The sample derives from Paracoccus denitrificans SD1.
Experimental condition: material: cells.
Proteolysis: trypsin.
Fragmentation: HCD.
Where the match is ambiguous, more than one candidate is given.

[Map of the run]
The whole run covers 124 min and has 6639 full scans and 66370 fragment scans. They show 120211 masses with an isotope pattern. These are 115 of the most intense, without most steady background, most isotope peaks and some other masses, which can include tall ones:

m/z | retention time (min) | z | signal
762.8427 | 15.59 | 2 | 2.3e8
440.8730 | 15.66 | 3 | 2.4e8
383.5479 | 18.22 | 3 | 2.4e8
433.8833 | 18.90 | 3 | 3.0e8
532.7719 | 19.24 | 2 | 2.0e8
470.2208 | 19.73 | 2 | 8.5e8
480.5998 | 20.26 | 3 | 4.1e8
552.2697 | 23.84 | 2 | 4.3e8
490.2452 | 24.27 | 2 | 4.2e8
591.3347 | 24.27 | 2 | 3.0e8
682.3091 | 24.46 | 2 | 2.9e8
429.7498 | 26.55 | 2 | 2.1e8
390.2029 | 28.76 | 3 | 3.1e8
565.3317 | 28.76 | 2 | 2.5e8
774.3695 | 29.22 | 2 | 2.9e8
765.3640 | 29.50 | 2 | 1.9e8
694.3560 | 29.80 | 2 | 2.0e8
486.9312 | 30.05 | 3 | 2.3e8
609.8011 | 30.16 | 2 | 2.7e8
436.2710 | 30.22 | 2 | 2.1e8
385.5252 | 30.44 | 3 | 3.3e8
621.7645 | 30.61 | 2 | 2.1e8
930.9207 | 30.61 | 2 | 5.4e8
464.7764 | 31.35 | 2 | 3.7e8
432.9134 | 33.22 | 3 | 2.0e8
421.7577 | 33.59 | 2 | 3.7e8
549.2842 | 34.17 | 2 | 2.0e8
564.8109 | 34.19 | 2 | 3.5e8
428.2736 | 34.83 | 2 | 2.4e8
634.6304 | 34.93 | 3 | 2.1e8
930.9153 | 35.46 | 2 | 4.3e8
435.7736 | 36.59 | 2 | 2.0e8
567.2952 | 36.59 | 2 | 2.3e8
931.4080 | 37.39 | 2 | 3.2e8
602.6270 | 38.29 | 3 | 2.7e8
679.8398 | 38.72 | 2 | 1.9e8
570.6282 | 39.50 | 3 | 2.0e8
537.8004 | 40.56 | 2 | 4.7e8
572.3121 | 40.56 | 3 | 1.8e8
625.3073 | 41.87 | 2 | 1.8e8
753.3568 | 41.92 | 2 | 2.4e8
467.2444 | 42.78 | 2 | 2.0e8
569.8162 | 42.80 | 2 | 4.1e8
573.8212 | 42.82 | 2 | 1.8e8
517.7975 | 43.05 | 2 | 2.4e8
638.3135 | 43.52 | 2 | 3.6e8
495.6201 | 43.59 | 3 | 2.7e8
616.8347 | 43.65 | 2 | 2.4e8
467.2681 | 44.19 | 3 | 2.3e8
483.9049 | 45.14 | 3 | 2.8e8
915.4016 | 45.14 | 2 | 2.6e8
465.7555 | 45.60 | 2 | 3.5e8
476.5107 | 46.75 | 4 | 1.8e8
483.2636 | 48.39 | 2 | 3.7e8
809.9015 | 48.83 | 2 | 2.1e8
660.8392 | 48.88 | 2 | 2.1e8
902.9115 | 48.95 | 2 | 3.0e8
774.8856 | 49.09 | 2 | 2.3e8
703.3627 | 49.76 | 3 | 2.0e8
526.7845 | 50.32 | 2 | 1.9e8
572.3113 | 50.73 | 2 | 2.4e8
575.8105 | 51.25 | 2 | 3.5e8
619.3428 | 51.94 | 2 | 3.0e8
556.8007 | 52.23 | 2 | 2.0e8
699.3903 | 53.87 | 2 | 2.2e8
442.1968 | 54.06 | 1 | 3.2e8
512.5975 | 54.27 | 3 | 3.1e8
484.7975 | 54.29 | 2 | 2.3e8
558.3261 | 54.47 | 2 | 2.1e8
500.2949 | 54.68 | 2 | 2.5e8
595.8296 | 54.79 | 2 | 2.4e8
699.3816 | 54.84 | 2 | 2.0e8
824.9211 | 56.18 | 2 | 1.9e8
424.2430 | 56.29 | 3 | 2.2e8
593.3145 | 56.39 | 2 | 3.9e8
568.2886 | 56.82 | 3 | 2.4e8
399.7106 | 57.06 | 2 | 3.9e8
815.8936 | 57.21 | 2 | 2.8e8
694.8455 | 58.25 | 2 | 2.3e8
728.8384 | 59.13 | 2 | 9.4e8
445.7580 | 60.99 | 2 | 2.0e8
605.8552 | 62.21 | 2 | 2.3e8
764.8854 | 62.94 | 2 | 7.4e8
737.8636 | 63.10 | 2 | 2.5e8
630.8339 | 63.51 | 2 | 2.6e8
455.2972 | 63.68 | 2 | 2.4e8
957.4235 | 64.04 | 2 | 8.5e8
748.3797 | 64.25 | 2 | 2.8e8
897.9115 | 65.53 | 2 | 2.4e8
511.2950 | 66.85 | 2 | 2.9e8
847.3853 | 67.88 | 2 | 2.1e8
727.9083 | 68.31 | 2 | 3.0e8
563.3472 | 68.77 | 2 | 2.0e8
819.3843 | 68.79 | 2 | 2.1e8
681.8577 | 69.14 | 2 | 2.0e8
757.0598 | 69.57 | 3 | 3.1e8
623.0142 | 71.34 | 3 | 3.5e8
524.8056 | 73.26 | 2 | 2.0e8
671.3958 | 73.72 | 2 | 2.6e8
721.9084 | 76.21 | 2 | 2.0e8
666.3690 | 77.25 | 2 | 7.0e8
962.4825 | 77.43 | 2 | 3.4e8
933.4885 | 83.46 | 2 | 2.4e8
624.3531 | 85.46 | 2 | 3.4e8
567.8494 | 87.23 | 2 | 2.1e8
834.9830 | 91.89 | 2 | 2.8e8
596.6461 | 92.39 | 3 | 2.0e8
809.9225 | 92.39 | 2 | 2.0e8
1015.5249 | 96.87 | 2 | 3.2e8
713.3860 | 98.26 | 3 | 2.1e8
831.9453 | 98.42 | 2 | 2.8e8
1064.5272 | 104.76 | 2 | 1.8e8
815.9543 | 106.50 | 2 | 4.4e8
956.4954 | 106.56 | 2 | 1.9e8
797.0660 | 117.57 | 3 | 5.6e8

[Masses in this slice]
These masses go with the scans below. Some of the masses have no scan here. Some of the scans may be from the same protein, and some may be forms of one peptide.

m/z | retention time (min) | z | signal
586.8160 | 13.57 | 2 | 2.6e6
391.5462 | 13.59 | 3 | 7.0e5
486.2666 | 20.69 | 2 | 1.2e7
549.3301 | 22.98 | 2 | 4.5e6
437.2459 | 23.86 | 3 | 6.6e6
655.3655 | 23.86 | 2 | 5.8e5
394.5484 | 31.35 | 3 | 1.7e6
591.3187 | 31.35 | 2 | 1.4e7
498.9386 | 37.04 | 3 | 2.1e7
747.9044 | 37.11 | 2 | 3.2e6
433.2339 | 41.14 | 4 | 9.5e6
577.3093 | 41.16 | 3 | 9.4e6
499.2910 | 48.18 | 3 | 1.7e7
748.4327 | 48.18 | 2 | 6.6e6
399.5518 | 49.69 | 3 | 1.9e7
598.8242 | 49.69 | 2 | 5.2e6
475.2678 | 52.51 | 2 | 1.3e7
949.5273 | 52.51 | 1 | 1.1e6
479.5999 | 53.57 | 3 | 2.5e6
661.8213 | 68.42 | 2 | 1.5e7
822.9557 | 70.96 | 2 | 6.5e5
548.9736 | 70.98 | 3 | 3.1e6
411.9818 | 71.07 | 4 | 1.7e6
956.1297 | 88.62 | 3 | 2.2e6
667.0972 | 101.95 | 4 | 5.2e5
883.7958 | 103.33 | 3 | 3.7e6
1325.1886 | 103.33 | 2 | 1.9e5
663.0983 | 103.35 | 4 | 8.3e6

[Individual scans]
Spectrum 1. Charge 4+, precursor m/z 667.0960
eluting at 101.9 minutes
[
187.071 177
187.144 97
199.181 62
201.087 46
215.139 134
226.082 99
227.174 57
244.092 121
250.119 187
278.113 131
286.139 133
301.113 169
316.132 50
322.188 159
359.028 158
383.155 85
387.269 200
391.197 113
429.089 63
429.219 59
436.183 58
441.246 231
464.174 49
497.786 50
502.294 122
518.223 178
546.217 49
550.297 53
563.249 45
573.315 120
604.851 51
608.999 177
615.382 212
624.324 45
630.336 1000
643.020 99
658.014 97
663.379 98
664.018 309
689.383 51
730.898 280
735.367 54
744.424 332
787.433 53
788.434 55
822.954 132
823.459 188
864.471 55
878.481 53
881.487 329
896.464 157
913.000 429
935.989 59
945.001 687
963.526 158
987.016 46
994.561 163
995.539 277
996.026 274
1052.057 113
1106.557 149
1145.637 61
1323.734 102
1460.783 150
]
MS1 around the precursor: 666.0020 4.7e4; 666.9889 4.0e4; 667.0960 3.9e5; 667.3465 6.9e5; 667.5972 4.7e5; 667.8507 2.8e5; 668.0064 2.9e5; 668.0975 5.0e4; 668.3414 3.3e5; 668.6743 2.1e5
Interpretation: VGENYLTPM[+15.9949]AIHDTLIHEIDVLR (prob. 0.99)
Source protein: Inositol 2-dehydrogenase (iolG, A1B2N1)
Interpreted peaks: {"387.269": "y(3)", "502.294": "y(4)", "615.382": "y(5)", "744.424": "y(6)", "881.487": "y(7)", "441.246": "y(7)++", "994.561": "y(8)", "497.786": "y(8)++", "604.851": "y(10)++", "1323.734": "y(11)", "1460.783": "y(12)", "730.898": "y(12)++", "787.433": "y(13)++", "822.954": "y(14)++", "896.464": "y(15)++", "945.001": "y(16)++", "630.336": "y(16)+++", "995.539": "y(17)++", "664.018": "y(17)+++", "1052.057": "y(18)++", "286.139": "b(3)", "563.249": "b(5)", "864.471": "y(7)-NH3", "913.000": "y(16)-CH4SO++", "935.989": "y(16)-H2O++", "963.526": "y(17)-CH4SO++", "987.016": "y(17)-NH3++", "383.155": "b(4)-NH3", "546.217": "b(5)-NH3", "187.071": "int. GE", "187.144": "int. LT-CO", "199.181": "int. LI-CO", "215.139": "int. LT", "226.082": "int. EN-H2O", "227.174": "int. LI", "244.092": "int. EN", "250.119": "int. NY-CO", "278.113": "int. NY", "301.113": "int. GEN", "316.132": "int. PM[+15.9949]A", "322.188": "int. AIH", "391.197": "int. NYL", "429.219": "int. PM[+15.9949]AI", "464.174": "int. GENY", "823.459": "y(14)++ isotope"}

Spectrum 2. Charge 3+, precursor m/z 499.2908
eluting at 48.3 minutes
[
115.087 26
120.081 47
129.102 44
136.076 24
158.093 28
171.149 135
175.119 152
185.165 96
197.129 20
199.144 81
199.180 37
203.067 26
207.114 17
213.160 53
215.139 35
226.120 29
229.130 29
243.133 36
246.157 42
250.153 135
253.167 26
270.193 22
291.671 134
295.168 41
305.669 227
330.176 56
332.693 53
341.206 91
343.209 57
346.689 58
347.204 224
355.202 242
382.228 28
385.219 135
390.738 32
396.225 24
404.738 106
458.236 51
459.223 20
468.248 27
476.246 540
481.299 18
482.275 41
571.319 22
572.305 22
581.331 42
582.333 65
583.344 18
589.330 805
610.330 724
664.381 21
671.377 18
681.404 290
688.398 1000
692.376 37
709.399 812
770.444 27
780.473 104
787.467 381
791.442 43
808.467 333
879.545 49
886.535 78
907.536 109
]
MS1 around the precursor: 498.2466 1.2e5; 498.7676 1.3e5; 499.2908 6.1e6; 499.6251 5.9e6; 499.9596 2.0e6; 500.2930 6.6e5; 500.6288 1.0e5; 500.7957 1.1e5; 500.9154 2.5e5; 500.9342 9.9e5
Interpretation: LRDPQVVVLETAR (prob. 0.99)
Source protein: Inositol 2-dehydrogenase (iolG, A1B2N1)
Interpreted peaks: {"175.119": "y(1)", "246.157": "y(2)", "347.204": "y(3)", "476.246": "y(4)", "589.330": "y(5)", "295.168": "y(5)++", "688.398": "y(6)", "787.467": "y(7)", "886.535": "y(8)", "270.193": "b(2)", "385.219": "b(3)", "482.275": "b(4)", "610.330": "b(5)", "305.669": "b(5)++", "709.399": "b(6)", "355.202": "b(6)++", "808.467": "b(7)", "404.738": "b(7)++", "907.536": "b(8)", "158.093": "y(1)-NH3", "229.130": "y(2)-NH3", "330.176": "y(3)-NH3", "458.236": "y(4)-H2O", "459.223": "y(4)-NH3", "571.319": "y(5)-H2O", "572.305": "y(5)-NH3", "671.377": "y(6)-NH3", "770.444": "y(7)-NH3", "253.167": "b(2)-NH3", "692.376": "b(6)-NH3", "346.689": "b(6)-NH3++", "791.442": "b(7)-NH3", "396.225": "b(7)-NH3++", "582.333": "a(5)", "681.404": "a(6)", "780.473": "a(7)", "879.545": "a(8)", "171.149": "int. VV-CO", "185.165": "int. VL-CO", "199.144": "int. VV", "213.160": "int. VL", "215.139": "int. LE-CO", "226.120": "int. PQ", "243.133": "int. LE"}

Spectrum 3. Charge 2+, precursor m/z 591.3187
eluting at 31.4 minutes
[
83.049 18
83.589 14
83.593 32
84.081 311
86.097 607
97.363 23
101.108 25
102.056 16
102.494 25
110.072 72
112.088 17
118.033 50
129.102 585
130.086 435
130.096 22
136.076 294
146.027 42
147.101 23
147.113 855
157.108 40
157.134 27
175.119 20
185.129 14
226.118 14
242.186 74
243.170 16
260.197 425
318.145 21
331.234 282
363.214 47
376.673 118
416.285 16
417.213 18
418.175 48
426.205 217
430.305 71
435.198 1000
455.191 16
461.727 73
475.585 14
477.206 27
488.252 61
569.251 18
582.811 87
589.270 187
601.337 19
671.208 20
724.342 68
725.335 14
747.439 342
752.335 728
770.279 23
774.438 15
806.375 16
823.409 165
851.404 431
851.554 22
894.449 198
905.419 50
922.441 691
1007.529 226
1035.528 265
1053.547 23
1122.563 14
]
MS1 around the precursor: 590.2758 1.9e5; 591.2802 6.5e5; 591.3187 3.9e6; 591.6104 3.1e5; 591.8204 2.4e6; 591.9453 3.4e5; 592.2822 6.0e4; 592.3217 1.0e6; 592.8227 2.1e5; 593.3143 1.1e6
Interpretation: RYDPGYVALK (prob. 0.99)
Source protein: Inositol 2-dehydrogenase (iolG, A1B2N1)
Interpreted peaks: {"147.113": "y(1)", "260.197": "y(2)", "331.234": "y(3)", "430.305": "y(4)", "747.439": "y(7)", "435.198": "b(3)", "589.270": "b(5)", "752.335": "b(6)", "376.673": "b(6)++", "851.404": "b(7)", "426.205": "b(7)++", "922.441": "b(8)", "461.727": "b(8)++", "1035.528": "b(9)", "129.102": "y(1)-H2O", "130.086": "y(1)-NH3", "242.186": "y(2)-H2O", "243.170": "y(2)-NH3", "418.175": "b(3)-NH3", "905.419": "b(8)-NH3", "724.342": "a(6)", "823.409": "a(7)", "894.449": "a(8)", "1007.529": "a(9)", "582.811": "parent-NH3++", "157.134": "int. AL-CO", "185.129": "int. AL", "318.145": "int. PGY", "417.213": "int. PGYV", "488.252": "int. PGYVA", "601.337": "int. PGYVAL", "84.081": "Imm-K-NH3", "86.097": "Imm-L/I", "101.108": "Imm-K", "112.088": "Imm-R-NH3", "136.076": "Imm-Y"}

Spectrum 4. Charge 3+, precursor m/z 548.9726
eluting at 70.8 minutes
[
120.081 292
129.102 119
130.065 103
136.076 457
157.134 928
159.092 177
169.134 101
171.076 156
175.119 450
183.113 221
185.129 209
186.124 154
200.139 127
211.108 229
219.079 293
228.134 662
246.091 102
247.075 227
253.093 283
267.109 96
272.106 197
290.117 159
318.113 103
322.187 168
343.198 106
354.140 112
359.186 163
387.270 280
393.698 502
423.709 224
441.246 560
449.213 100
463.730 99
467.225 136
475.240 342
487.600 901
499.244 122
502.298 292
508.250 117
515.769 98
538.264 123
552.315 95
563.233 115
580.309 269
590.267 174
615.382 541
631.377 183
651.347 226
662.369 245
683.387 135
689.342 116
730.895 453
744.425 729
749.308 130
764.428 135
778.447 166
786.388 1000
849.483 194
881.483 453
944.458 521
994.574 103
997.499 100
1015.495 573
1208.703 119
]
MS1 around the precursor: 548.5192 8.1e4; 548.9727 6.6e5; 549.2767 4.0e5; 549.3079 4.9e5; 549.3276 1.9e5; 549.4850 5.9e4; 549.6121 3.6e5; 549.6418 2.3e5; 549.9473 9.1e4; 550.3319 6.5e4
Compared with scan 1, the neutral mass is about 1020.46 Da lighter. Recurring here: scan 1's y(3), y(4), y(5), y(6), y(7), y(7)++, y(8) and y(12)++.
Interpretation: AIHDTLIHEIDVLR (prob. 0.99)
Source protein: Inositol 2-dehydrogenase (iolG, A1B2N1)
Interpreted peaks: {"175.119": "y(1)", "387.270": "y(3)", "502.298": "y(4)", "615.382": "y(5)", "744.425": "y(6)", "881.483": "y(7)", "441.246": "y(7)++", "994.574": "y(8)", "1208.703": "y(10)", "662.369": "y(11)++", "730.895": "y(12)++", "487.600": "y(12)+++", "185.129": "b(2)", "322.187": "b(3)", "538.264": "b(5)", "651.347": "b(6)", "764.428": "b(7)", "515.769": "b(9)++", "157.134": "a(2)", "354.140": "int. HDT", "467.225": "int. IHDT"}

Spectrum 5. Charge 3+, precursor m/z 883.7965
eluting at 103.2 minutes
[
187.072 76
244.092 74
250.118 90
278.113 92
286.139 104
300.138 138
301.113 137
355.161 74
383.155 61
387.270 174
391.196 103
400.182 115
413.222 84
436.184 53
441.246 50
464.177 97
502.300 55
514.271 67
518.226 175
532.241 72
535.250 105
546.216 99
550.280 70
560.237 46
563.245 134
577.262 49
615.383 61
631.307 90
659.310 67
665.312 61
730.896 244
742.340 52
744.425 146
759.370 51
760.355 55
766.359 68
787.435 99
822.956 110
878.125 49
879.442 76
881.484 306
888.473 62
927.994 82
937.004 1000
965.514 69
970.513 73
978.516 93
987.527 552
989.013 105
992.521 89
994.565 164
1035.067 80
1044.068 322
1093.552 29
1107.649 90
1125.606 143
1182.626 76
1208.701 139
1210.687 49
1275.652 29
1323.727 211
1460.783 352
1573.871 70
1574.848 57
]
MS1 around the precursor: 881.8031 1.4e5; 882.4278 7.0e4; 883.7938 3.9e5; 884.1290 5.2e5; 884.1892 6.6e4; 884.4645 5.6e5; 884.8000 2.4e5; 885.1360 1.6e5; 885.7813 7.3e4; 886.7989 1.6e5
Relative to scan 1, this peptide measures about 15.99 Da lighter. Shared peaks include that scan's y(7), y(7)++, y(8), y(11), y(12), y(12)++, y(13)++ and y(14)++. Moved by the same mass, divided by the ion's charge: that scan's y(15)++ to 888.473, y(16)++ to 937.004, y(17)++ to 987.527, y(18)++ to 1044.068.
Interpretation: VGENYLTPMAIHDTLIHEIDVLR (prob. 0.99)
Source protein: Inositol 2-dehydrogenase (iolG, A1B2N1)
Interpreted peaks: {"387.270": "y(3)", "502.300": "y(4)", "615.383": "y(5)", "744.425": "y(6)", "881.484": "y(7)", "441.246": "y(7)++", "994.565": "y(8)", "1107.649": "y(9)", "1208.701": "y(10)", "1323.727": "y(11)", "1460.783": "y(12)", "730.896": "y(12)++", "1573.871": "y(13)", "787.435": "y(13)++", "822.956": "y(14)++", "888.473": "y(15)++", "937.004": "y(16)++", "987.527": "y(17)++", "1044.068": "y(18)++", "1125.606": "y(19)++", "1182.626": "y(20)++", "1275.652": "y(22)++", "286.139": "b(3)", "400.182": "b(4)", "563.245": "b(5)", "927.994": "y(16)-H2O++", "978.516": "y(17)-H2O++", "1035.067": "y(18)-H2O++", "383.155": "b(4)-NH3", "546.216": "b(5)-NH3", "659.310": "b(6)-NH3", "759.370": "b(7)-H2O", "760.355": "b(7)-NH3", "535.250": "a(5)", "878.125": "parent-NH3+++", "187.072": "int. GE", "244.092": "int. EN", "250.118": "int. NY-CO", "278.113": "int. NY", "300.138": "int. PMA", "301.113": "int. GEN", "391.196": "int. NYL", "413.222": "int. PMAI", "464.177": "int. GENY", "550.280": "int. PMAIH", "665.312": "int. PMAIHD"}

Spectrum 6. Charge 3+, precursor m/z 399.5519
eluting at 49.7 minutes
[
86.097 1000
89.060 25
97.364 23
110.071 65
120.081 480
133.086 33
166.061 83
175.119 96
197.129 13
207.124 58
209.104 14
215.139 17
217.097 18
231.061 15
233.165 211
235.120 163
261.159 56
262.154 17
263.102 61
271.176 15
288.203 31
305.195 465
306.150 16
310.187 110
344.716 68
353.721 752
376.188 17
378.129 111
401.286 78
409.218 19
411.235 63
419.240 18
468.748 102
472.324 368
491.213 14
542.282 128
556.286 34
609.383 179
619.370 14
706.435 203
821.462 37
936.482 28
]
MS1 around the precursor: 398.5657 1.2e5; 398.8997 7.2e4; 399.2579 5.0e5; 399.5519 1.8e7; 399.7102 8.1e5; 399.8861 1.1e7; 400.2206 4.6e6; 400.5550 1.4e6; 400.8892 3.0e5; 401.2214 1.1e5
Interpretation: IFDDPHALIR (prob. 0.99)
Source protein: Inositol 2-dehydrogenase (iolG, A1B2N1)
Interpreted peaks: {"175.119": "y(1)", "288.203": "y(2)", "401.286": "y(3)", "472.324": "y(4)", "609.383": "y(5)", "305.195": "y(5)++", "706.435": "y(6)", "353.721": "y(6)++", "821.462": "y(7)", "411.235": "y(7)++", "936.482": "y(8)", "468.748": "y(8)++", "542.282": "y(9)++", "261.159": "b(2)", "376.188": "b(3)", "491.213": "b(4)", "271.176": "y(2)-NH3", "233.165": "a(2)", "207.124": "int. PH-CO", "209.104": "int. HA", "231.061": "int. DD", "235.120": "int. PH", "263.102": "int. FD", "378.129": "int. FDD", "419.240": "int. PHAL", "86.097": "Imm-L/I", "110.071": "Imm-H", "120.081": "Imm-F"}

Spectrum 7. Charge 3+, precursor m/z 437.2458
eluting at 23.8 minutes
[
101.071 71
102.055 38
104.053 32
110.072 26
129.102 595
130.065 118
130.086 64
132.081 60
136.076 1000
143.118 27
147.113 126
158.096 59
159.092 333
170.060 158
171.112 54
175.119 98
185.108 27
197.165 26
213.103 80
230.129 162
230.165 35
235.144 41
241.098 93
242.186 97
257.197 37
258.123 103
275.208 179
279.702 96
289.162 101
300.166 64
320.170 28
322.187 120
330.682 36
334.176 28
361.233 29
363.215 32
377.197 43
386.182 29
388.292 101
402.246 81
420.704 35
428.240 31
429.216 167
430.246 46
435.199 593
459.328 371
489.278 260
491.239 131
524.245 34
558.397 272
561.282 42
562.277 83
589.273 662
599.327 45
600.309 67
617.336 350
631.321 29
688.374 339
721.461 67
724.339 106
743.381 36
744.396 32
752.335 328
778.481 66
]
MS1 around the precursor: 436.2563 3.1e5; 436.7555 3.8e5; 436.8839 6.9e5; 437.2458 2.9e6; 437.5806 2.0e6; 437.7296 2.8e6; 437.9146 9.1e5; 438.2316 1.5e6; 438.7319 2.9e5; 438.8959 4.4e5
Against scan 3, this peptide measures about 128.09 Da heavier. Shared peaks include that scan's b(3), b(5), b(6) and y(1). Shifted by that mass: that scan's y(2) to 388.292 (y(3) here), y(3) to 459.328 (y(4) here), y(4) to 558.397 (y(5) here).
Interpretation: RYDPGYVALKK (prob. 0.99)
Source protein: Inositol 2-dehydrogenase (iolG, A1B2N1)
Interpreted peaks: {"147.113": "y(1)", "275.208": "y(2)", "388.292": "y(3)", "459.328": "y(4)", "230.165": "y(4)++", "558.397": "y(5)", "279.702": "y(5)++", "721.461": "y(6)", "361.233": "y(6)++", "778.481": "y(7)", "320.170": "b(2)", "435.199": "b(3)", "589.273": "b(5)", "752.335": "b(6)", "129.102": "y(1)-H2O", "130.086": "y(1)-NH3", "257.197": "y(2)-H2O", "561.282": "a(5)", "724.339": "a(6)", "143.118": "int. VA-CO", "171.112": "int. VA", "242.186": "int. LK", "334.176": "int. YVA", "136.076": "Imm-Y"}
Probable co-eluting peptide: WAQSLGGR/2 at m/z 437.73, with y(1) 175.119, b(2) 258.123, y(3) 289.162, b(3) 386.182, y(4) 402.246, y(5) 489.278, y(6) 617.336, y(7) 688.374

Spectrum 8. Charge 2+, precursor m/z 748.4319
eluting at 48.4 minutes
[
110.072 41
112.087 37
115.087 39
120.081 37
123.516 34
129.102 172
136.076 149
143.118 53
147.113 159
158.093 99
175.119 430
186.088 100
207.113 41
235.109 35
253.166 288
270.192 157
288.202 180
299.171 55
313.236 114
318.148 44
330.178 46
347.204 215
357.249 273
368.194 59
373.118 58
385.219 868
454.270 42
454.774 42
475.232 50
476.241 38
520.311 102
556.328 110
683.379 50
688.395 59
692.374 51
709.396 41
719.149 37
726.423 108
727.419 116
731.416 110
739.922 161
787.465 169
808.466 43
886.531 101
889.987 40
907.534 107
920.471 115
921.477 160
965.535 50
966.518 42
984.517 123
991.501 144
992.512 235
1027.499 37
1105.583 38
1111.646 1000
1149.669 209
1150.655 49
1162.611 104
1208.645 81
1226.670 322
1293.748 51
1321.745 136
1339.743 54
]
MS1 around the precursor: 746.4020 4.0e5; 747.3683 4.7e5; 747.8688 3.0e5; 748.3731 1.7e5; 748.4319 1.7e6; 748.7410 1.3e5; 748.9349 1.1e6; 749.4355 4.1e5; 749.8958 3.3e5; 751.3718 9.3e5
The same neutral mass as scan 2, at another charge and at about the same time. Shared peaks include scan 2's b(7), b(8), y(1), y(3), y(4), y(6), y(7) and y(8).
Interpretation: LRDPQVVVLETAR (prob. 0.99)
Source protein: Inositol 2-dehydrogenase (iolG, A1B2N1)
Interpreted peaks: {"175.119": "y(1)", "347.204": "y(3)", "476.241": "y(4)", "688.395": "y(6)", "787.465": "y(7)", "886.531": "y(8)", "1111.646": "y(10)", "556.328": "y(10)++", "1226.670": "y(11)", "270.192": "b(2)", "385.219": "b(3)", "709.396": "b(6)", "808.466": "b(7)", "907.534": "b(8)", "454.270": "b(8)++", "1149.669": "b(10)", "1321.745": "b(12)", "158.093": "y(1)-NH3", "330.178": "y(3)-NH3", "683.379": "y(12)-NH3++", "253.166": "b(2)-NH3", "368.194": "b(3)-NH3", "692.374": "b(6)-NH3", "1293.748": "a(12)", "739.922": "parent-NH3++", "112.087": "Imm-R-NH3", "454.774": "b(8)++ isotope"}

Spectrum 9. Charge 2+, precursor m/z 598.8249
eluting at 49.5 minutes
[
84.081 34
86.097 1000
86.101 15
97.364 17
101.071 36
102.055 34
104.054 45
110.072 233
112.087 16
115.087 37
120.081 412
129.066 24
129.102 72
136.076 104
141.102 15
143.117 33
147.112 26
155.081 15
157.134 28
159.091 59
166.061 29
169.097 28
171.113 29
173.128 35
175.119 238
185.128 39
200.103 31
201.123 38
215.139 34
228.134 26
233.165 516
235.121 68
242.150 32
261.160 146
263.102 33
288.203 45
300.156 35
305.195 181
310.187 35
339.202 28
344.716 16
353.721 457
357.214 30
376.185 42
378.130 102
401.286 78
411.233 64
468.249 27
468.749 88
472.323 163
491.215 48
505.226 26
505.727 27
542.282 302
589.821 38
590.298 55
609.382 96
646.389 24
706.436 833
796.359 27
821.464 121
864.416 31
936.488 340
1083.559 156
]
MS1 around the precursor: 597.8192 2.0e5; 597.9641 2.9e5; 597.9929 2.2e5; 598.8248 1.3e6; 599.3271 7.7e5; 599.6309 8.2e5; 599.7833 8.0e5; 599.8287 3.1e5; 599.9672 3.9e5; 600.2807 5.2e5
Same neutral mass as scan 6, in a different charge state and at about the same time. The peaks in common include scan 6's y(5)++, y(6), y(6)++, y(7), y(7)++, y(8), y(8)++ and y(9)++.
Interpretation: IFDDPHALIR (prob. 0.99)
Source protein: Inositol 2-dehydrogenase (iolG, A1B2N1)
Interpreted peaks: {"175.119": "y(1)", "288.203": "y(2)", "401.286": "y(3)", "472.323": "y(4)", "609.382": "y(5)", "305.195": "y(5)++", "706.436": "y(6)", "353.721": "y(6)++", "821.464": "y(7)", "411.233": "y(7)++", "936.488": "y(8)", "468.749": "y(8)++", "1083.559": "y(9)", "542.282": "y(9)++", "261.160": "b(2)", "376.185": "b(3)", "491.215": "b(4)", "796.359": "b(7)", "233.165": "a(2)", "589.821": "parent-H2O++", "157.134": "int. AL-CO", "185.128": "int. AL", "235.121": "int. PH", "263.102": "int. FD", "378.130": "int. FDD", "86.097": "Imm-L/I", "110.072": "Imm-H", "112.087": "Imm-R-NH3", "120.081": "Imm-F"}

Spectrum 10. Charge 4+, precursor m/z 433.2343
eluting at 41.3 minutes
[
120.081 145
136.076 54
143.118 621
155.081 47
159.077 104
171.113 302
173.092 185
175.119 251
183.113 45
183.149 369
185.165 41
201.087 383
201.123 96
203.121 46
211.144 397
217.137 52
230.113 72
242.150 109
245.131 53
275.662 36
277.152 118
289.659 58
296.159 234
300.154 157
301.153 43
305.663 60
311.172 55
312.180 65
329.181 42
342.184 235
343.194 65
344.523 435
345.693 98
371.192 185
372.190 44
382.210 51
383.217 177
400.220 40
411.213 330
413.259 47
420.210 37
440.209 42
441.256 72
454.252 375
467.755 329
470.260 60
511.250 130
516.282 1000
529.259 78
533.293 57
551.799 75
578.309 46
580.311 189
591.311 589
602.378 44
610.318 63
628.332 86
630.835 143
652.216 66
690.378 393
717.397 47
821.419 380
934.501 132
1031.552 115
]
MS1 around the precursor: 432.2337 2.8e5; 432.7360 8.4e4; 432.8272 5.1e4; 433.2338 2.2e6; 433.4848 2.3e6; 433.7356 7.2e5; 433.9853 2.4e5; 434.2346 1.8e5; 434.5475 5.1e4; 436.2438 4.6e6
Interpretation: AVAEVTGAPLMVHAAHR (prob. 0.99)
Source protein: Inositol 2-dehydrogenase (iolG, A1B2N1)
Interpreted peaks: {"175.119": "y(1)", "312.180": "y(2)", "383.217": "y(3)", "454.252": "y(4)", "591.311": "y(5)", "296.159": "y(5)++", "690.378": "y(6)", "345.693": "y(6)++", "821.419": "y(7)", "411.213": "y(7)++", "934.501": "y(8)", "467.755": "y(8)++", "1031.552": "y(9)", "516.282": "y(9)++", "344.523": "y(9)+++", "551.799": "y(10)++", "580.311": "y(11)++", "630.835": "y(12)++", "171.113": "b(2)", "242.150": "b(3)", "371.192": "b(4)", "470.260": "b(5)", "628.332": "b(7)", "610.318": "b(7)-H2O", "143.118": "a(2)", "159.077": "int. TG", "173.092": "int. AE-CO", "183.113": "int. VT-H2O", "183.149": "int. PL-CO", "201.087": "int. AE", "201.123": "int. VT", "211.144": "int. PL", "217.137": "int. LM-CO", "230.113": "int. TGA", "245.131": "int. LM", "300.154": "int. VAE", "329.181": "int. VTGA", "342.184": "int. PLM", "441.256": "int. PLMV", "578.309": "int. PLMVH"}

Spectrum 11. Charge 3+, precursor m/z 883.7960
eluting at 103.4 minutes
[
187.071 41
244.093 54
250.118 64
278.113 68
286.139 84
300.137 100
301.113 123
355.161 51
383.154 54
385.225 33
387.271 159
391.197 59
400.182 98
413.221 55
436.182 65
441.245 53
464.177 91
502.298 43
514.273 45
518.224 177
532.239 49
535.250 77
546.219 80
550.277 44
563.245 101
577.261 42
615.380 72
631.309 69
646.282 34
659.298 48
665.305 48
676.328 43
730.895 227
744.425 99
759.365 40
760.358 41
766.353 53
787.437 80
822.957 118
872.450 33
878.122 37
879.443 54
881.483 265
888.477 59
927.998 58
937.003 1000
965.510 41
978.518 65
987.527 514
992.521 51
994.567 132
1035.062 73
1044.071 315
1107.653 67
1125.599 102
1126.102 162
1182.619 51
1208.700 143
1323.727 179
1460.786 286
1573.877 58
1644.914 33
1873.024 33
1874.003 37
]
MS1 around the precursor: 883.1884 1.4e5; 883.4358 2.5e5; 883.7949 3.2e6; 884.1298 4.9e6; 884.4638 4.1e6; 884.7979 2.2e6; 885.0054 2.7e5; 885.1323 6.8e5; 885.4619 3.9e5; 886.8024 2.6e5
The same precursor as scan 5 and at about the same time. The peaks in common include scan 5's y(13)++, y(14)++, y(15)++, y(16)++, y(17)++, y(18)++, y(19)++ and y(20)++.
Interpretation: VGENYLTPMAIHDTLIHEIDVLR (prob. 0.99)
Source protein: Inositol 2-dehydrogenase (iolG, A1B2N1)
Interpreted peaks: {"387.271": "y(3)", "502.298": "y(4)", "615.380": "y(5)", "744.425": "y(6)", "881.483": "y(7)", "441.245": "y(7)++", "994.567": "y(8)", "1107.653": "y(9)", "1208.700": "y(10)", "1323.727": "y(11)", "1460.786": "y(12)", "730.895": "y(12)++", "1573.877": "y(13)", "787.437": "y(13)++", "1644.914": "y(14)", "822.957": "y(14)++", "888.477": "y(15)++", "937.003": "y(16)++", "987.527": "y(17)++", "1044.071": "y(18)++", "1125.599": "y(19)++", "1182.619": "y(20)++", "286.139": "b(3)", "400.182": "b(4)", "563.245": "b(5)", "676.328": "b(6)", "927.998": "y(16)-H2O++", "978.518": "y(17)-H2O++", "1035.062": "y(18)-H2O++", "383.154": "b(4)-NH3", "546.219": "b(5)-NH3", "659.298": "b(6)-NH3", "759.365": "b(7)-H2O", "760.358": "b(7)-NH3", "535.250": "a(5)", "878.122": "parent-NH3+++", "187.071": "int. GE", "244.093": "int. EN", "250.118": "int. NY-CO", "278.113": "int. NY", "300.137": "int. PMA", "301.113": "int. GEN", "391.197": "int. NYL", "413.221": "int. PMAI", "464.177": "int. GENY", "550.277": "int. PMAIH", "665.305": "int. PMAIHD", "1126.102": "y(19)++ isotope"}

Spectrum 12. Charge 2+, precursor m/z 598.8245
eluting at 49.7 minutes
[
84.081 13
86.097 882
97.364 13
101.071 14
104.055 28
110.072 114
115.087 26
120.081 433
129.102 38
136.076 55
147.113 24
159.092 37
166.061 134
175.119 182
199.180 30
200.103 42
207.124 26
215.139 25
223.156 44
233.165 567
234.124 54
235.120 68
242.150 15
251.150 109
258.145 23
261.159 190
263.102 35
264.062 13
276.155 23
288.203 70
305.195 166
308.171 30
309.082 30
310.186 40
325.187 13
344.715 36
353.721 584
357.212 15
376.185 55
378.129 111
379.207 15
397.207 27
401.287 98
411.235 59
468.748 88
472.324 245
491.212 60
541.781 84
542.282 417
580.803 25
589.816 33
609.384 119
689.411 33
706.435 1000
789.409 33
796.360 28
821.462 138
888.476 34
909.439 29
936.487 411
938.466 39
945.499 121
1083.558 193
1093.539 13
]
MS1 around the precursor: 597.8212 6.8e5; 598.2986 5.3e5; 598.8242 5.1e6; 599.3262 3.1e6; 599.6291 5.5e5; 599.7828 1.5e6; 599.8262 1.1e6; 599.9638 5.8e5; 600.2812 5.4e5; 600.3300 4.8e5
The same neutral mass as scan 6, at another charge and at about the same time. Shared peaks include that scan's y(5)++, y(6), y(6)++, y(7), y(7)++, y(8), y(8)++ and y(9)++.
Interpretation: IFDDPHALIR (prob. 0.99)
Source protein: Inositol 2-dehydrogenase (iolG, A1B2N1)
Interpreted peaks: {"175.119": "y(1)", "288.203": "y(2)", "401.287": "y(3)", "472.324": "y(4)", "609.384": "y(5)", "305.195": "y(5)++", "706.435": "y(6)", "353.721": "y(6)++", "821.462": "y(7)", "411.235": "y(7)++", "936.487": "y(8)", "468.748": "y(8)++", "1083.558": "y(9)", "542.282": "y(9)++", "261.159": "b(2)", "376.185": "b(3)", "491.212": "b(4)", "796.360": "b(7)", "909.439": "b(8)", "689.411": "y(6)-NH3", "233.165": "a(2)", "589.816": "parent-H2O++", "207.124": "int. PH-CO", "235.120": "int. PH", "263.102": "int. FD", "378.129": "int. FDD", "86.097": "Imm-L/I", "110.072": "Imm-H", "120.081": "Imm-F"}

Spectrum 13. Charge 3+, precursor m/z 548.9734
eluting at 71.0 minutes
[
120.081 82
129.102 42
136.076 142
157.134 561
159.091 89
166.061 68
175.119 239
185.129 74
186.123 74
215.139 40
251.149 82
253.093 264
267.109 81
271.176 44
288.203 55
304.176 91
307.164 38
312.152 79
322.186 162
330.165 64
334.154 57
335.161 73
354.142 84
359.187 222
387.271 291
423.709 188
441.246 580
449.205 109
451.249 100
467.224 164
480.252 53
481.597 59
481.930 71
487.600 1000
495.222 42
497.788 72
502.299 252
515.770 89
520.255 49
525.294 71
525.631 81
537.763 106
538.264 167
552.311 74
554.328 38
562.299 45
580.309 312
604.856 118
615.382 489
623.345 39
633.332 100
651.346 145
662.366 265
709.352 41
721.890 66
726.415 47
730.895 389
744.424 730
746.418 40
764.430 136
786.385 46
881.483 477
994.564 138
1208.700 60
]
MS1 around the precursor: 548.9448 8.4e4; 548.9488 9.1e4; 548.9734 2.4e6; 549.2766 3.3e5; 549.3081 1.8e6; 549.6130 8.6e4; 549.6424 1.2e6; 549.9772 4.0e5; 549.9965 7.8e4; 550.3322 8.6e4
The same precursor as scan 4 and at about the same time. The peaks in common include scan 4's y(6), y(7), y(7)++, y(8), y(10), y(11)++, y(12)++ and y(12)+++.
Interpretation: AIHDTLIHEIDVLR (prob. 0.99)
Source protein: Inositol 2-dehydrogenase (iolG, A1B2N1)
Interpreted peaks: {"175.119": "y(1)", "288.203": "y(2)", "387.271": "y(3)", "502.299": "y(4)", "615.382": "y(5)", "744.424": "y(6)", "881.483": "y(7)", "441.246": "y(7)++", "994.564": "y(8)", "497.788": "y(8)++", "554.328": "y(9)++", "1208.700": "y(10)", "604.856": "y(10)++", "662.366": "y(11)++", "730.895": "y(12)++", "487.600": "y(12)+++", "525.294": "y(13)+++", "185.129": "b(2)", "322.186": "b(3)", "538.264": "b(5)", "651.346": "b(6)", "764.430": "b(7)", "451.249": "b(8)++", "515.770": "b(9)++", "271.176": "y(2)-NH3", "726.415": "y(6)-H2O", "721.890": "y(12)-H2O++", "304.176": "b(3)-H2O", "520.255": "b(5)-H2O", "633.332": "b(6)-H2O", "746.418": "b(7)-H2O", "157.134": "a(2)", "215.139": "int. TL", "251.149": "int. IH", "253.093": "int. HD", "267.109": "int. HE", "330.165": "int. DTL", "354.142": "int. HDT", "467.224": "int. IHDT", "495.222": "int. HEID", "525.631": "y(13)+++ isotope"}

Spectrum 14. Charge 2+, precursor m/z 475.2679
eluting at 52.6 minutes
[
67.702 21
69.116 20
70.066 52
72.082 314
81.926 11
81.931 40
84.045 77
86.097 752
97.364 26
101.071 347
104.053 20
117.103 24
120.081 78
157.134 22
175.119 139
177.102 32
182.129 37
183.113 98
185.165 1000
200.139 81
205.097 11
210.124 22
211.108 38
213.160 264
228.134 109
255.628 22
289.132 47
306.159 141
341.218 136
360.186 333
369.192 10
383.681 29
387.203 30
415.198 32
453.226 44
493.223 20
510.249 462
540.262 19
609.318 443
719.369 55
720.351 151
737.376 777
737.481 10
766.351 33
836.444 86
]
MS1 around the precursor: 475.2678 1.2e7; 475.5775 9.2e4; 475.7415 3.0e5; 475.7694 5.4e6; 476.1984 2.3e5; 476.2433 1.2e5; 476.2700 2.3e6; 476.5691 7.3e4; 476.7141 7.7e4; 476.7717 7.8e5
Interpretation: LVQVGFMR (prob. 0.99)
Source protein: Inositol 2-dehydrogenase (iolG, A1B2N1)
Interpreted peaks: {"175.119": "y(1)", "306.159": "y(2)", "453.226": "y(3)", "510.249": "y(4)", "255.628": "y(4)++", "609.318": "y(5)", "737.376": "y(6)", "369.192": "y(6)++", "836.444": "y(7)", "213.160": "b(2)", "341.218": "b(3)", "289.132": "y(2)-NH3", "493.223": "y(4)-NH3", "720.351": "y(6)-NH3", "185.165": "a(2)", "177.102": "int. GF-CO", "200.139": "int. VQ-CO", "205.097": "int. GF", "228.134": "int. VQ", "72.082": "Imm-V", "84.045": "Imm-Q-NH3", "86.097": "Imm-L/I", "101.071": "Imm-Q", "104.053": "Imm-M", "120.081": "Imm-F"}

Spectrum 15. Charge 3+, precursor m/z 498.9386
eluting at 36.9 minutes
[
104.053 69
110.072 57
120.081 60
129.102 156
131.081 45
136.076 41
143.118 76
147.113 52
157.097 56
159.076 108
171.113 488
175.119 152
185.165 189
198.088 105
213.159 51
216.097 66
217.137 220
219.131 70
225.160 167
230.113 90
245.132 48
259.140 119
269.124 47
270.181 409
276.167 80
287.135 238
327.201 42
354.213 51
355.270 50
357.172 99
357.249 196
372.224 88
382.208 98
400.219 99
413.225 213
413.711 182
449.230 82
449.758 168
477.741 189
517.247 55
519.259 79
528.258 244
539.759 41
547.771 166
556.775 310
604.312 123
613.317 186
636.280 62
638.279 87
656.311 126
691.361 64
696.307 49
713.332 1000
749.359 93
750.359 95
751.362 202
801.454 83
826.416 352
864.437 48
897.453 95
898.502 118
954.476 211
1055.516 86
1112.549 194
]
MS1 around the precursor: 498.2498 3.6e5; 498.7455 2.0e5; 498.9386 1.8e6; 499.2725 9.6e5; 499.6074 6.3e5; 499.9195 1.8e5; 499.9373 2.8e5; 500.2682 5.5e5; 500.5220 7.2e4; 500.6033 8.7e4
Interpretation: IGVIGTGAIGQDHTR (prob. 0.99)
Source protein: Inositol 2-dehydrogenase (iolG, A1B2N1)
Interpreted peaks: {"175.119": "y(1)", "276.167": "y(2)", "413.225": "y(3)", "656.311": "y(5)", "713.332": "y(6)", "357.172": "y(6)++", "826.416": "y(7)", "413.711": "y(7)++", "897.453": "y(8)", "449.230": "y(8)++", "954.476": "y(9)", "477.741": "y(9)++", "1055.516": "y(10)", "1112.549": "y(11)", "556.775": "y(11)++", "613.317": "y(12)++", "691.361": "y(14)++", "171.113": "b(2)", "270.181": "b(3)", "259.140": "y(2)-NH3", "696.307": "y(6)-NH3", "519.259": "y(10)-H2O++", "547.771": "y(11)-H2O++", "604.312": "y(12)-H2O++", "143.118": "a(2)", "129.102": "int. GV-CO", "131.081": "int. GT-CO", "157.097": "int. GV", "159.076": "int. GT", "185.165": "int. VI-CO", "198.088": "int. GTG-H2O", "213.159": "int. VI", "216.097": "int. GTG", "230.113": "int. TGA", "287.135": "int. GTGA", "327.201": "int. GVIG", "110.072": "Imm-H"}

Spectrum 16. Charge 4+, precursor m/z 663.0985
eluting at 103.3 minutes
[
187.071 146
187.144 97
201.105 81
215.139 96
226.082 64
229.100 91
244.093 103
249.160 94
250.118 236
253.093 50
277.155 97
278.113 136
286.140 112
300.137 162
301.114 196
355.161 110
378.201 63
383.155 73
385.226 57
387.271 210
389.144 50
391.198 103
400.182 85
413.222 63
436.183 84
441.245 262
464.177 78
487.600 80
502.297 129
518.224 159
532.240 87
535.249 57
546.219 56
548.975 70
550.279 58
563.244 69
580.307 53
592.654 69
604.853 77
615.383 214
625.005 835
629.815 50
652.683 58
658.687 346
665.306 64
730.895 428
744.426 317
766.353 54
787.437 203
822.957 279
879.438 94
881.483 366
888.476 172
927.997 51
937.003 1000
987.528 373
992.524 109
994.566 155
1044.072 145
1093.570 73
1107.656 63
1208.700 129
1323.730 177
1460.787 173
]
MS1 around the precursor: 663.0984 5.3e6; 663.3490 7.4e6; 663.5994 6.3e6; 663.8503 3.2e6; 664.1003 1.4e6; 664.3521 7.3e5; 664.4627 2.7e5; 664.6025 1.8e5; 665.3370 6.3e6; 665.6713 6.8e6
The same neutral mass as scan 11, at another charge and at about the same time. Recurring here: that scan's y(12), y(12)++, y(13)++, y(14)++, y(15)++, y(16)++, y(17)++ and y(18)++.
Interpretation: VGENYLTPMAIHDTLIHEIDVLR (prob. 0.99)
Source protein: Inositol 2-dehydrogenase (iolG, A1B2N1)
Interpreted peaks: {"387.271": "y(3)", "502.297": "y(4)", "615.383": "y(5)", "744.426": "y(6)", "881.483": "y(7)", "441.245": "y(7)++", "994.566": "y(8)", "1107.656": "y(9)", "1208.700": "y(10)", "604.853": "y(10)++", "1323.730": "y(11)", "1460.787": "y(12)", "730.895": "y(12)++", "487.600": "y(12)+++", "787.437": "y(13)++", "822.957": "y(14)++", "548.975": "y(14)+++", "888.476": "y(15)++", "592.654": "y(15)+++", "937.003": "y(16)++", "625.005": "y(16)+++", "987.528": "y(17)++", "658.687": "y(17)+++", "1044.072": "y(18)++", "286.140": "b(3)", "400.182": "b(4)", "563.244": "b(5)", "927.997": "y(16)-H2O++", "383.155": "b(4)-NH3", "546.219": "b(5)-NH3", "535.249": "a(5)", "187.071": "int. GE", "187.144": "int. LT-CO", "201.105": "int. PM-CO", "215.139": "int. LT", "226.082": "int. EN-H2O", "229.100": "int. PM", "244.093": "int. EN", "249.160": "int. YL-CO", "250.118": "int. NY-CO", "253.093": "int. HD", "277.155": "int. YL", "278.113": "int. NY", "300.137": "int. PMA", "301.114": "int. GEN", "378.201": "int. YLT", "391.198": "int. NYL", "413.222": "int. PMAI", "464.177": "int. GENY", "550.279": "int. PMAIH", "665.306": "int. PMAIHD"}

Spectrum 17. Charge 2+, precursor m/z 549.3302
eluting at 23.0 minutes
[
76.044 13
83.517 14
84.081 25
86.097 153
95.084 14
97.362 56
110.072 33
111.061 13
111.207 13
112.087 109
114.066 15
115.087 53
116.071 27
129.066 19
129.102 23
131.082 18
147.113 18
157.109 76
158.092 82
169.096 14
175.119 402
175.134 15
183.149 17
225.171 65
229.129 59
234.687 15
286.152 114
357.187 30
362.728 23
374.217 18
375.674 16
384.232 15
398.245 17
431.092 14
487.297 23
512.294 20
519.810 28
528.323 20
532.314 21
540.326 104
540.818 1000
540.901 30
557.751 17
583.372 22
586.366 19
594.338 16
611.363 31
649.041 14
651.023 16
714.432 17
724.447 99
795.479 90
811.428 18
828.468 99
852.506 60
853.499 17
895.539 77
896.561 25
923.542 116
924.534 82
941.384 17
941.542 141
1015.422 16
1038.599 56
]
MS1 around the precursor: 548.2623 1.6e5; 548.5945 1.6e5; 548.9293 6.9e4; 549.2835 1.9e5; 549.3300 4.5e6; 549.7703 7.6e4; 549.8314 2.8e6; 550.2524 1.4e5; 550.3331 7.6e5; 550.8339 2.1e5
Interpretation: RINQVLAGAR (prob. 0.99)
Source protein: Inositol 2-dehydrogenase (iolG, A1B2N1)
Interpreted peaks: {"175.119": "y(1)", "374.217": "y(4)", "487.297": "y(5)", "586.366": "y(6)", "714.432": "y(7)", "828.468": "y(8)", "941.542": "y(9)", "384.232": "b(3)", "512.294": "b(4)", "611.363": "b(5)", "724.447": "b(6)", "362.728": "b(6)++", "795.479": "b(7)", "398.245": "b(7)++", "852.506": "b(8)", "923.542": "b(9)", "157.109": "y(1)-H2O", "158.092": "y(1)-NH3", "229.129": "y(2)-NH3", "286.152": "y(3)-NH3", "357.187": "y(4)-NH3", "924.534": "y(9)-NH3", "594.338": "b(5)-NH3", "540.326": "parent-H2O++", "540.818": "parent-NH3++", "129.066": "int. AG", "86.097": "Imm-L/I", "112.087": "Imm-R-NH3"}

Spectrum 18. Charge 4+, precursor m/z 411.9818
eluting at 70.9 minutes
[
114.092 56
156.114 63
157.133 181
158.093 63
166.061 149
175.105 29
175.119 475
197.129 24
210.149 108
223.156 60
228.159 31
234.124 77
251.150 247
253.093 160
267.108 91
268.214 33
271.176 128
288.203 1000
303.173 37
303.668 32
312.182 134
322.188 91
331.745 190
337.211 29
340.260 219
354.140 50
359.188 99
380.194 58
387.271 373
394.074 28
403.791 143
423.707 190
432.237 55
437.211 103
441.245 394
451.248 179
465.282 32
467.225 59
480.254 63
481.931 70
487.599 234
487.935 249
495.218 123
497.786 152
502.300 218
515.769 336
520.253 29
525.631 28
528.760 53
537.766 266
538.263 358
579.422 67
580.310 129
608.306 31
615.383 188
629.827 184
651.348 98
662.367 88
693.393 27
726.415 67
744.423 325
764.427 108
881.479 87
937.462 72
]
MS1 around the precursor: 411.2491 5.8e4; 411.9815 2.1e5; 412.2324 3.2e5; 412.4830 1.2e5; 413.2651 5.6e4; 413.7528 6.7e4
Same neutral mass as scan 13, at another charge and at about the same time. Shared peaks include scan 13's y(4), y(5), y(6), y(7), y(7)++, y(8)++, y(11)++ and y(12)+++.
Interpretation: AIHDTLIHEIDVLR (prob. 0.99)
Source protein: Inositol 2-dehydrogenase (iolG, A1B2N1)
Interpreted peaks: {"175.119": "y(1)", "288.203": "y(2)", "387.271": "y(3)", "502.300": "y(4)", "615.383": "y(5)", "744.423": "y(6)", "881.479": "y(7)", "441.245": "y(7)++", "497.786": "y(8)++", "662.367": "y(11)++", "487.599": "y(12)+++", "322.188": "b(3)", "437.211": "b(4)", "538.263": "b(5)", "651.348": "b(6)", "764.427": "b(7)", "451.248": "b(8)++", "515.769": "b(9)++", "629.827": "b(11)++", "158.093": "y(1)-NH3", "271.176": "y(2)-NH3", "726.415": "y(6)-H2O", "432.237": "y(7)-H2O++", "520.253": "b(5)-H2O", "157.133": "a(2)", "223.156": "int. IH-CO", "251.150": "int. IH", "253.093": "int. HD", "267.108": "int. HE", "354.140": "int. HDT", "380.194": "int. IHE", "465.282": "int. TLIH", "467.225": "int. IHDT", "495.218": "int. HEID", "487.935": "y(12)+++ isotope"}

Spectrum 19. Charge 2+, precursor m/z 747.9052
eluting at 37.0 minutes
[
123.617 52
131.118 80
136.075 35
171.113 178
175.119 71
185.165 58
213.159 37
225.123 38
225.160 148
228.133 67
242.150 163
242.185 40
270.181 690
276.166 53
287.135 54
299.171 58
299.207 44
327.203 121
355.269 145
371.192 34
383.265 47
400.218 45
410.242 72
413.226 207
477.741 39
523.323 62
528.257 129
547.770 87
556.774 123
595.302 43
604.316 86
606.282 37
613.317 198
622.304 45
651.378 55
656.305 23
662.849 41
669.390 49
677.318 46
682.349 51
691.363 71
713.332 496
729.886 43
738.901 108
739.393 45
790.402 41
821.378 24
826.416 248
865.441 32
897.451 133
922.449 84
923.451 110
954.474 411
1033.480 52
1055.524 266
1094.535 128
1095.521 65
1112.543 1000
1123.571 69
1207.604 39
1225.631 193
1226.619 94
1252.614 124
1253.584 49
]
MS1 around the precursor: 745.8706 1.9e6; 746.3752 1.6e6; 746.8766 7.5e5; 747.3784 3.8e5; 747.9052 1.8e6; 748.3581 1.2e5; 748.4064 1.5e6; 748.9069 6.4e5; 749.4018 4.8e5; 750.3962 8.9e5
The same neutral mass as scan 15, in a different charge state and at about the same time. Shared peaks include that scan's y(8), y(9), y(9)++, y(10), y(11), y(11)++, y(12)++ and y(14)++.
Interpretation: IGVIGTGAIGQDHTR (prob. 0.99)
Source protein: Inositol 2-dehydrogenase (iolG, A1B2N1)
Interpreted peaks: {"175.119": "y(1)", "276.166": "y(2)", "413.226": "y(3)", "528.257": "y(4)", "656.305": "y(5)", "713.332": "y(6)", "826.416": "y(7)", "897.451": "y(8)", "954.474": "y(9)", "477.741": "y(9)++", "1055.524": "y(10)", "1112.543": "y(11)", "556.774": "y(11)++", "1225.631": "y(12)", "613.317": "y(12)++", "662.849": "y(13)++", "691.363": "y(14)++", "171.113": "b(2)", "270.181": "b(3)", "383.265": "b(4)", "669.390": "b(8)", "1094.535": "y(11)-H2O", "1095.521": "y(11)-NH3", "547.770": "y(11)-H2O++", "604.316": "y(12)-H2O++", "523.323": "b(6)-H2O", "651.378": "b(8)-H2O", "242.185": "a(3)", "355.269": "a(4)", "738.901": "parent-H2O++", "739.393": "parent-NH3++", "185.165": "int. VI-CO", "213.159": "int. VI", "242.150": "int. GAI", "287.135": "int. GTGA", "327.203": "int. GVIG"}
Probable co-eluting peptide: INAYNELASQSER/2 at m/z 747.86, with b(2) 228.133, b(3) 299.171, y(5) 606.282, y(6) 677.318, y(7) 790.402

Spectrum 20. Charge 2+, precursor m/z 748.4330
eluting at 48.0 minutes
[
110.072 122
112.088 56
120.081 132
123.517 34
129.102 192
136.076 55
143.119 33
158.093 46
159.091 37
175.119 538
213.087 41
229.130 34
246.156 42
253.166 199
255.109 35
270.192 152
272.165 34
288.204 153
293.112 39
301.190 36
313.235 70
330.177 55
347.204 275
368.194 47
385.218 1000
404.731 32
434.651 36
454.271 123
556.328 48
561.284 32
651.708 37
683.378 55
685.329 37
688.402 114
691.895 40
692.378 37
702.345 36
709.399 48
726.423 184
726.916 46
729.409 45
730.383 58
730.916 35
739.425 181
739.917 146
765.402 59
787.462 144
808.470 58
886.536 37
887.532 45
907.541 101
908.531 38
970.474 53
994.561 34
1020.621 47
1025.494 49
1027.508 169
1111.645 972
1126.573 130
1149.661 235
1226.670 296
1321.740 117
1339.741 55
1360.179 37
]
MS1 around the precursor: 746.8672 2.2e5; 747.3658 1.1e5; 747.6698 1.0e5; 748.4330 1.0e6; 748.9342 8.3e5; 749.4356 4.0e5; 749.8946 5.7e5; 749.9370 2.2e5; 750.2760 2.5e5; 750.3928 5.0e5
The same neutral mass as scan 2, in a different charge state and at about the same time. Recurring here: that scan's b(7), b(8), y(1), y(2), y(3), y(6), y(7) and y(8).
Interpretation: LRDPQVVVLETAR (prob. 0.99)
Source protein: Inositol 2-dehydrogenase (iolG, A1B2N1)
Interpreted peaks: {"175.119": "y(1)", "246.156": "y(2)", "347.204": "y(3)", "688.402": "y(6)", "787.462": "y(7)", "886.536": "y(8)", "1111.645": "y(10)", "556.328": "y(10)++", "1226.670": "y(11)", "691.895": "y(12)++", "270.192": "b(2)", "385.218": "b(3)", "709.399": "b(6)", "808.470": "b(7)", "907.541": "b(8)", "454.271": "b(8)++", "1020.621": "b(9)", "1149.661": "b(10)", "1321.740": "b(12)", "158.093": "y(1)-NH3", "229.130": "y(2)-NH3", "330.177": "y(3)-NH3", "683.378": "y(12)-NH3++", "253.166": "b(2)-NH3", "368.194": "b(3)-NH3", "692.378": "b(6)-NH3", "739.425": "parent-H2O++", "739.917": "parent-NH3++", "213.087": "int. DP", "112.088": "Imm-R-NH3"}

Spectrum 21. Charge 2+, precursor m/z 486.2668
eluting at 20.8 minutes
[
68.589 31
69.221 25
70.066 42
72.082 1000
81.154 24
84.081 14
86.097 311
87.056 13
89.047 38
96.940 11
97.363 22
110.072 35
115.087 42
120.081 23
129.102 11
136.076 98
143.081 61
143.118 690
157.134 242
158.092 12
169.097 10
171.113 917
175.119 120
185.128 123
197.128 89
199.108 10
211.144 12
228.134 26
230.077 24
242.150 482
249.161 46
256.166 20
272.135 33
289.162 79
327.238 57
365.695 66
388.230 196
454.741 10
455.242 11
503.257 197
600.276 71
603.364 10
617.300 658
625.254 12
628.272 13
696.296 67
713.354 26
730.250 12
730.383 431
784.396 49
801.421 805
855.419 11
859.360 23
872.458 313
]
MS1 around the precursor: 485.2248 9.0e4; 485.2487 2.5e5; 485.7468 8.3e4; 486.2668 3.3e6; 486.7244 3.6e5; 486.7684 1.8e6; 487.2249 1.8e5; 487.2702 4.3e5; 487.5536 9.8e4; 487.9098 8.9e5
Interpretation: VAALNDVNR (prob. 0.99)
Source protein: Inositol 2-dehydrogenase (iolG, A1B2N1)
Interpreted peaks: {"175.119": "y(1)", "289.162": "y(2)", "388.230": "y(3)", "503.257": "y(4)", "617.300": "y(5)", "730.383": "y(6)", "365.695": "y(6)++", "801.421": "y(7)", "872.458": "y(8)", "171.113": "b(2)", "242.150": "b(3)", "158.092": "y(1)-NH3", "272.135": "y(2)-NH3", "600.276": "y(5)-NH3", "713.354": "y(6)-NH3", "784.396": "y(7)-NH3", "143.118": "a(2)", "115.087": "int. AA-CO", "143.081": "int. AA", "157.134": "int. AL-CO", "185.128": "int. AL", "228.134": "int. LN", "230.077": "int. ND", "256.166": "int. AAL", "72.082": "Imm-V", "86.097": "Imm-L/I", "87.056": "Imm-N"}

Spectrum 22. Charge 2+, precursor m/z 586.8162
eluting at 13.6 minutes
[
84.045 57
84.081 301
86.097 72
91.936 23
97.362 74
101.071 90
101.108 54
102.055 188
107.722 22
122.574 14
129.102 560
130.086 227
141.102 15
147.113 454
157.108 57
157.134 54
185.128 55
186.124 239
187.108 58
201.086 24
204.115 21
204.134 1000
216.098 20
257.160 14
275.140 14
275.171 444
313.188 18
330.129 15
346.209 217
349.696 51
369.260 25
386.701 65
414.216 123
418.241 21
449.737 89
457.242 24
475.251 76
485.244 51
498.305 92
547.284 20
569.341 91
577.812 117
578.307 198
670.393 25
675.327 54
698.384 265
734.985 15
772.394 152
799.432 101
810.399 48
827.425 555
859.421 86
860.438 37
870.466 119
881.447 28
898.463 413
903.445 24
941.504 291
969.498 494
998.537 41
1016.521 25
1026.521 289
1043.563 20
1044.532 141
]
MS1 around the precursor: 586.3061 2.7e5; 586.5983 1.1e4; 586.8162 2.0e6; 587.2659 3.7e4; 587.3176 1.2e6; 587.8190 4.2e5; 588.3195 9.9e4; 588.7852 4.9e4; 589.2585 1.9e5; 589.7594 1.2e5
Interpretation: RIVEAEEAAGK (prob. 0.99)
Source protein: Inositol 2-dehydrogenase (iolG, A1B2N1)
Interpreted peaks: {"147.113": "y(1)", "204.134": "y(2)", "275.171": "y(3)", "346.209": "y(4)", "475.251": "y(5)", "675.327": "y(7)", "903.445": "y(9)", "1016.521": "y(10)", "369.260": "b(3)", "498.305": "b(4)", "569.341": "b(5)", "698.384": "b(6)", "349.696": "b(6)++", "827.425": "b(7)", "414.216": "b(7)++", "898.463": "b(8)", "449.737": "b(8)++", "969.498": "b(9)", "1026.521": "b(10)", "129.102": "y(1)-H2O", "130.086": "y(1)-NH3", "186.124": "y(2)-H2O", "187.108": "y(2)-NH3", "257.160": "y(3)-H2O", "457.242": "y(5)-H2O", "810.399": "b(7)-NH3", "799.432": "a(7)", "870.466": "a(8)", "941.504": "a(9)", "577.812": "parent-H2O++", "578.307": "parent-NH3++", "201.086": "int. EA", "330.129": "int. EAE", "84.045": "Imm-E-H2O", "84.081": "Imm-K-NH3", "86.097": "Imm-L/I", "101.108": "Imm-K", "102.055": "Imm-E"}
Probable co-eluting peptide: LAQSPQESGVR/2 at m/z 586.31, with b(2) 185.128, b(3) 313.188, y(4) 418.241, y(5) 547.284, y(7) 772.394, y(8) 859.421

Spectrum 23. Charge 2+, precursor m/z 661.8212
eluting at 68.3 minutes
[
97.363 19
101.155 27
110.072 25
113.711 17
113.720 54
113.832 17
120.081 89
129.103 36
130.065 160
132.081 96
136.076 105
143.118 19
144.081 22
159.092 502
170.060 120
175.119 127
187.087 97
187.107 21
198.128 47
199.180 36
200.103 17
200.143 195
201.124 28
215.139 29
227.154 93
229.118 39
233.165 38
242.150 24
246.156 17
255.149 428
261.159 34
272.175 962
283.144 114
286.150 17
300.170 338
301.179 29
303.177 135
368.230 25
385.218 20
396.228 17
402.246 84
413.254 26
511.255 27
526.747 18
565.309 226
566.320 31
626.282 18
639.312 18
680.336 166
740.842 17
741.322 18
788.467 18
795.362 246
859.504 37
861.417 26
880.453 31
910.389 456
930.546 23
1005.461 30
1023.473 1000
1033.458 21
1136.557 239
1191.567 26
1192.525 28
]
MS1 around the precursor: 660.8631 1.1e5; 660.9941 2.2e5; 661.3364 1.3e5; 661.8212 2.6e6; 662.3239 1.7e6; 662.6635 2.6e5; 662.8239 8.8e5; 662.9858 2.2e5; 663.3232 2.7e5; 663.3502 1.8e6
Interpretation: WLLDDDYVGAR (prob. 0.99)
Source protein: Inositol 2-dehydrogenase (iolG, A1B2N1)
Interpreted peaks: {"175.119": "y(1)", "246.156": "y(2)", "303.177": "y(3)", "402.246": "y(4)", "565.309": "y(5)", "680.336": "y(6)", "795.362": "y(7)", "910.389": "y(8)", "1023.473": "y(9)", "1136.557": "y(10)", "300.170": "b(2)", "413.254": "b(3)", "286.150": "y(3)-NH3", "385.218": "y(4)-NH3", "1005.461": "y(9)-H2O", "272.175": "a(2)", "201.124": "int. LD-CO", "229.118": "int. LD", "136.076": "Imm-Y", "159.092": "Imm-W"}

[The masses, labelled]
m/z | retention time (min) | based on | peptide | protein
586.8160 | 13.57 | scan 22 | RIVEAEEAAGK | iolG
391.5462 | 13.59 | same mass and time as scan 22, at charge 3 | RIVEAEEAAGK | iolG
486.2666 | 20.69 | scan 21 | VAALNDVNR | iolG
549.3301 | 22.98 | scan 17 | RINQVLAGAR | iolG
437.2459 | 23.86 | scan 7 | RYDPGYVALKK | iolG
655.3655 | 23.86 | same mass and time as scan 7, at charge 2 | RYDPGYVALKK | iolG
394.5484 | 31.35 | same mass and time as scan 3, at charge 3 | RYDPGYVALK | iolG
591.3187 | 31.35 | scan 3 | RYDPGYVALK | iolG
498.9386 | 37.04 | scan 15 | IGVIGTGAIGQDHTR | iolG
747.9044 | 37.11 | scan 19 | IGVIGTGAIGQDHTR | iolG
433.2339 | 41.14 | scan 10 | AVAEVTGAPLMVHAAHR | iolG
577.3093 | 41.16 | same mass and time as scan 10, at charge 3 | AVAEVTGAPLMVHAAHR | iolG
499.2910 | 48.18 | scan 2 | LRDPQVVVLETAR | iolG
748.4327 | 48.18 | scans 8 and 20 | LRDPQVVVLETAR | iolG
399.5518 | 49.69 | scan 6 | IFDDPHALIR | iolG
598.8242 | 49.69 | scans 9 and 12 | IFDDPHALIR | iolG
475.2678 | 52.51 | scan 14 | LVQVGFMR | iolG
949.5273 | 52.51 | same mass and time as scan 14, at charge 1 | LVQVGFMR | iolG
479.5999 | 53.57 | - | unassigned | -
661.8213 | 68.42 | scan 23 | WLLDDDYVGAR | iolG
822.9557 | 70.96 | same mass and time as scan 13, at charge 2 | AIHDTLIHEIDVLR | iolG
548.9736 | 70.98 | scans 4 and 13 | AIHDTLIHEIDVLR | iolG
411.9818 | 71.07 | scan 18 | AIHDTLIHEIDVLR | iolG
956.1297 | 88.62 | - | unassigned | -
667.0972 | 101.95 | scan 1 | VGENYLTPM[+15.9949]AIHDTLIHEIDVLR | iolG
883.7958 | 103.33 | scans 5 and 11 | VGENYLTPMAIHDTLIHEIDVLR | iolG
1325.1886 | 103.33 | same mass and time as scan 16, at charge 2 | VGENYLTPMAIHDTLIHEIDVLR | iolG
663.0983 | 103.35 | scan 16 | VGENYLTPMAIHDTLIHEIDVLR | iolG

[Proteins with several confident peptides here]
- Scans 1, 2, 3, 4, 5, 6, 7, 8, 9, 10, 11, 12, 13, 14, 15, 16, 17, 18, 19, 20, 21, 22 and 23: 13 peptides of Inositol 2-dehydrogenase (iolG, A1B2N1). These scans cover residues 5-38, 54-63, 108-118, 120-155, 159-192 and 206-218 of its 336 residues.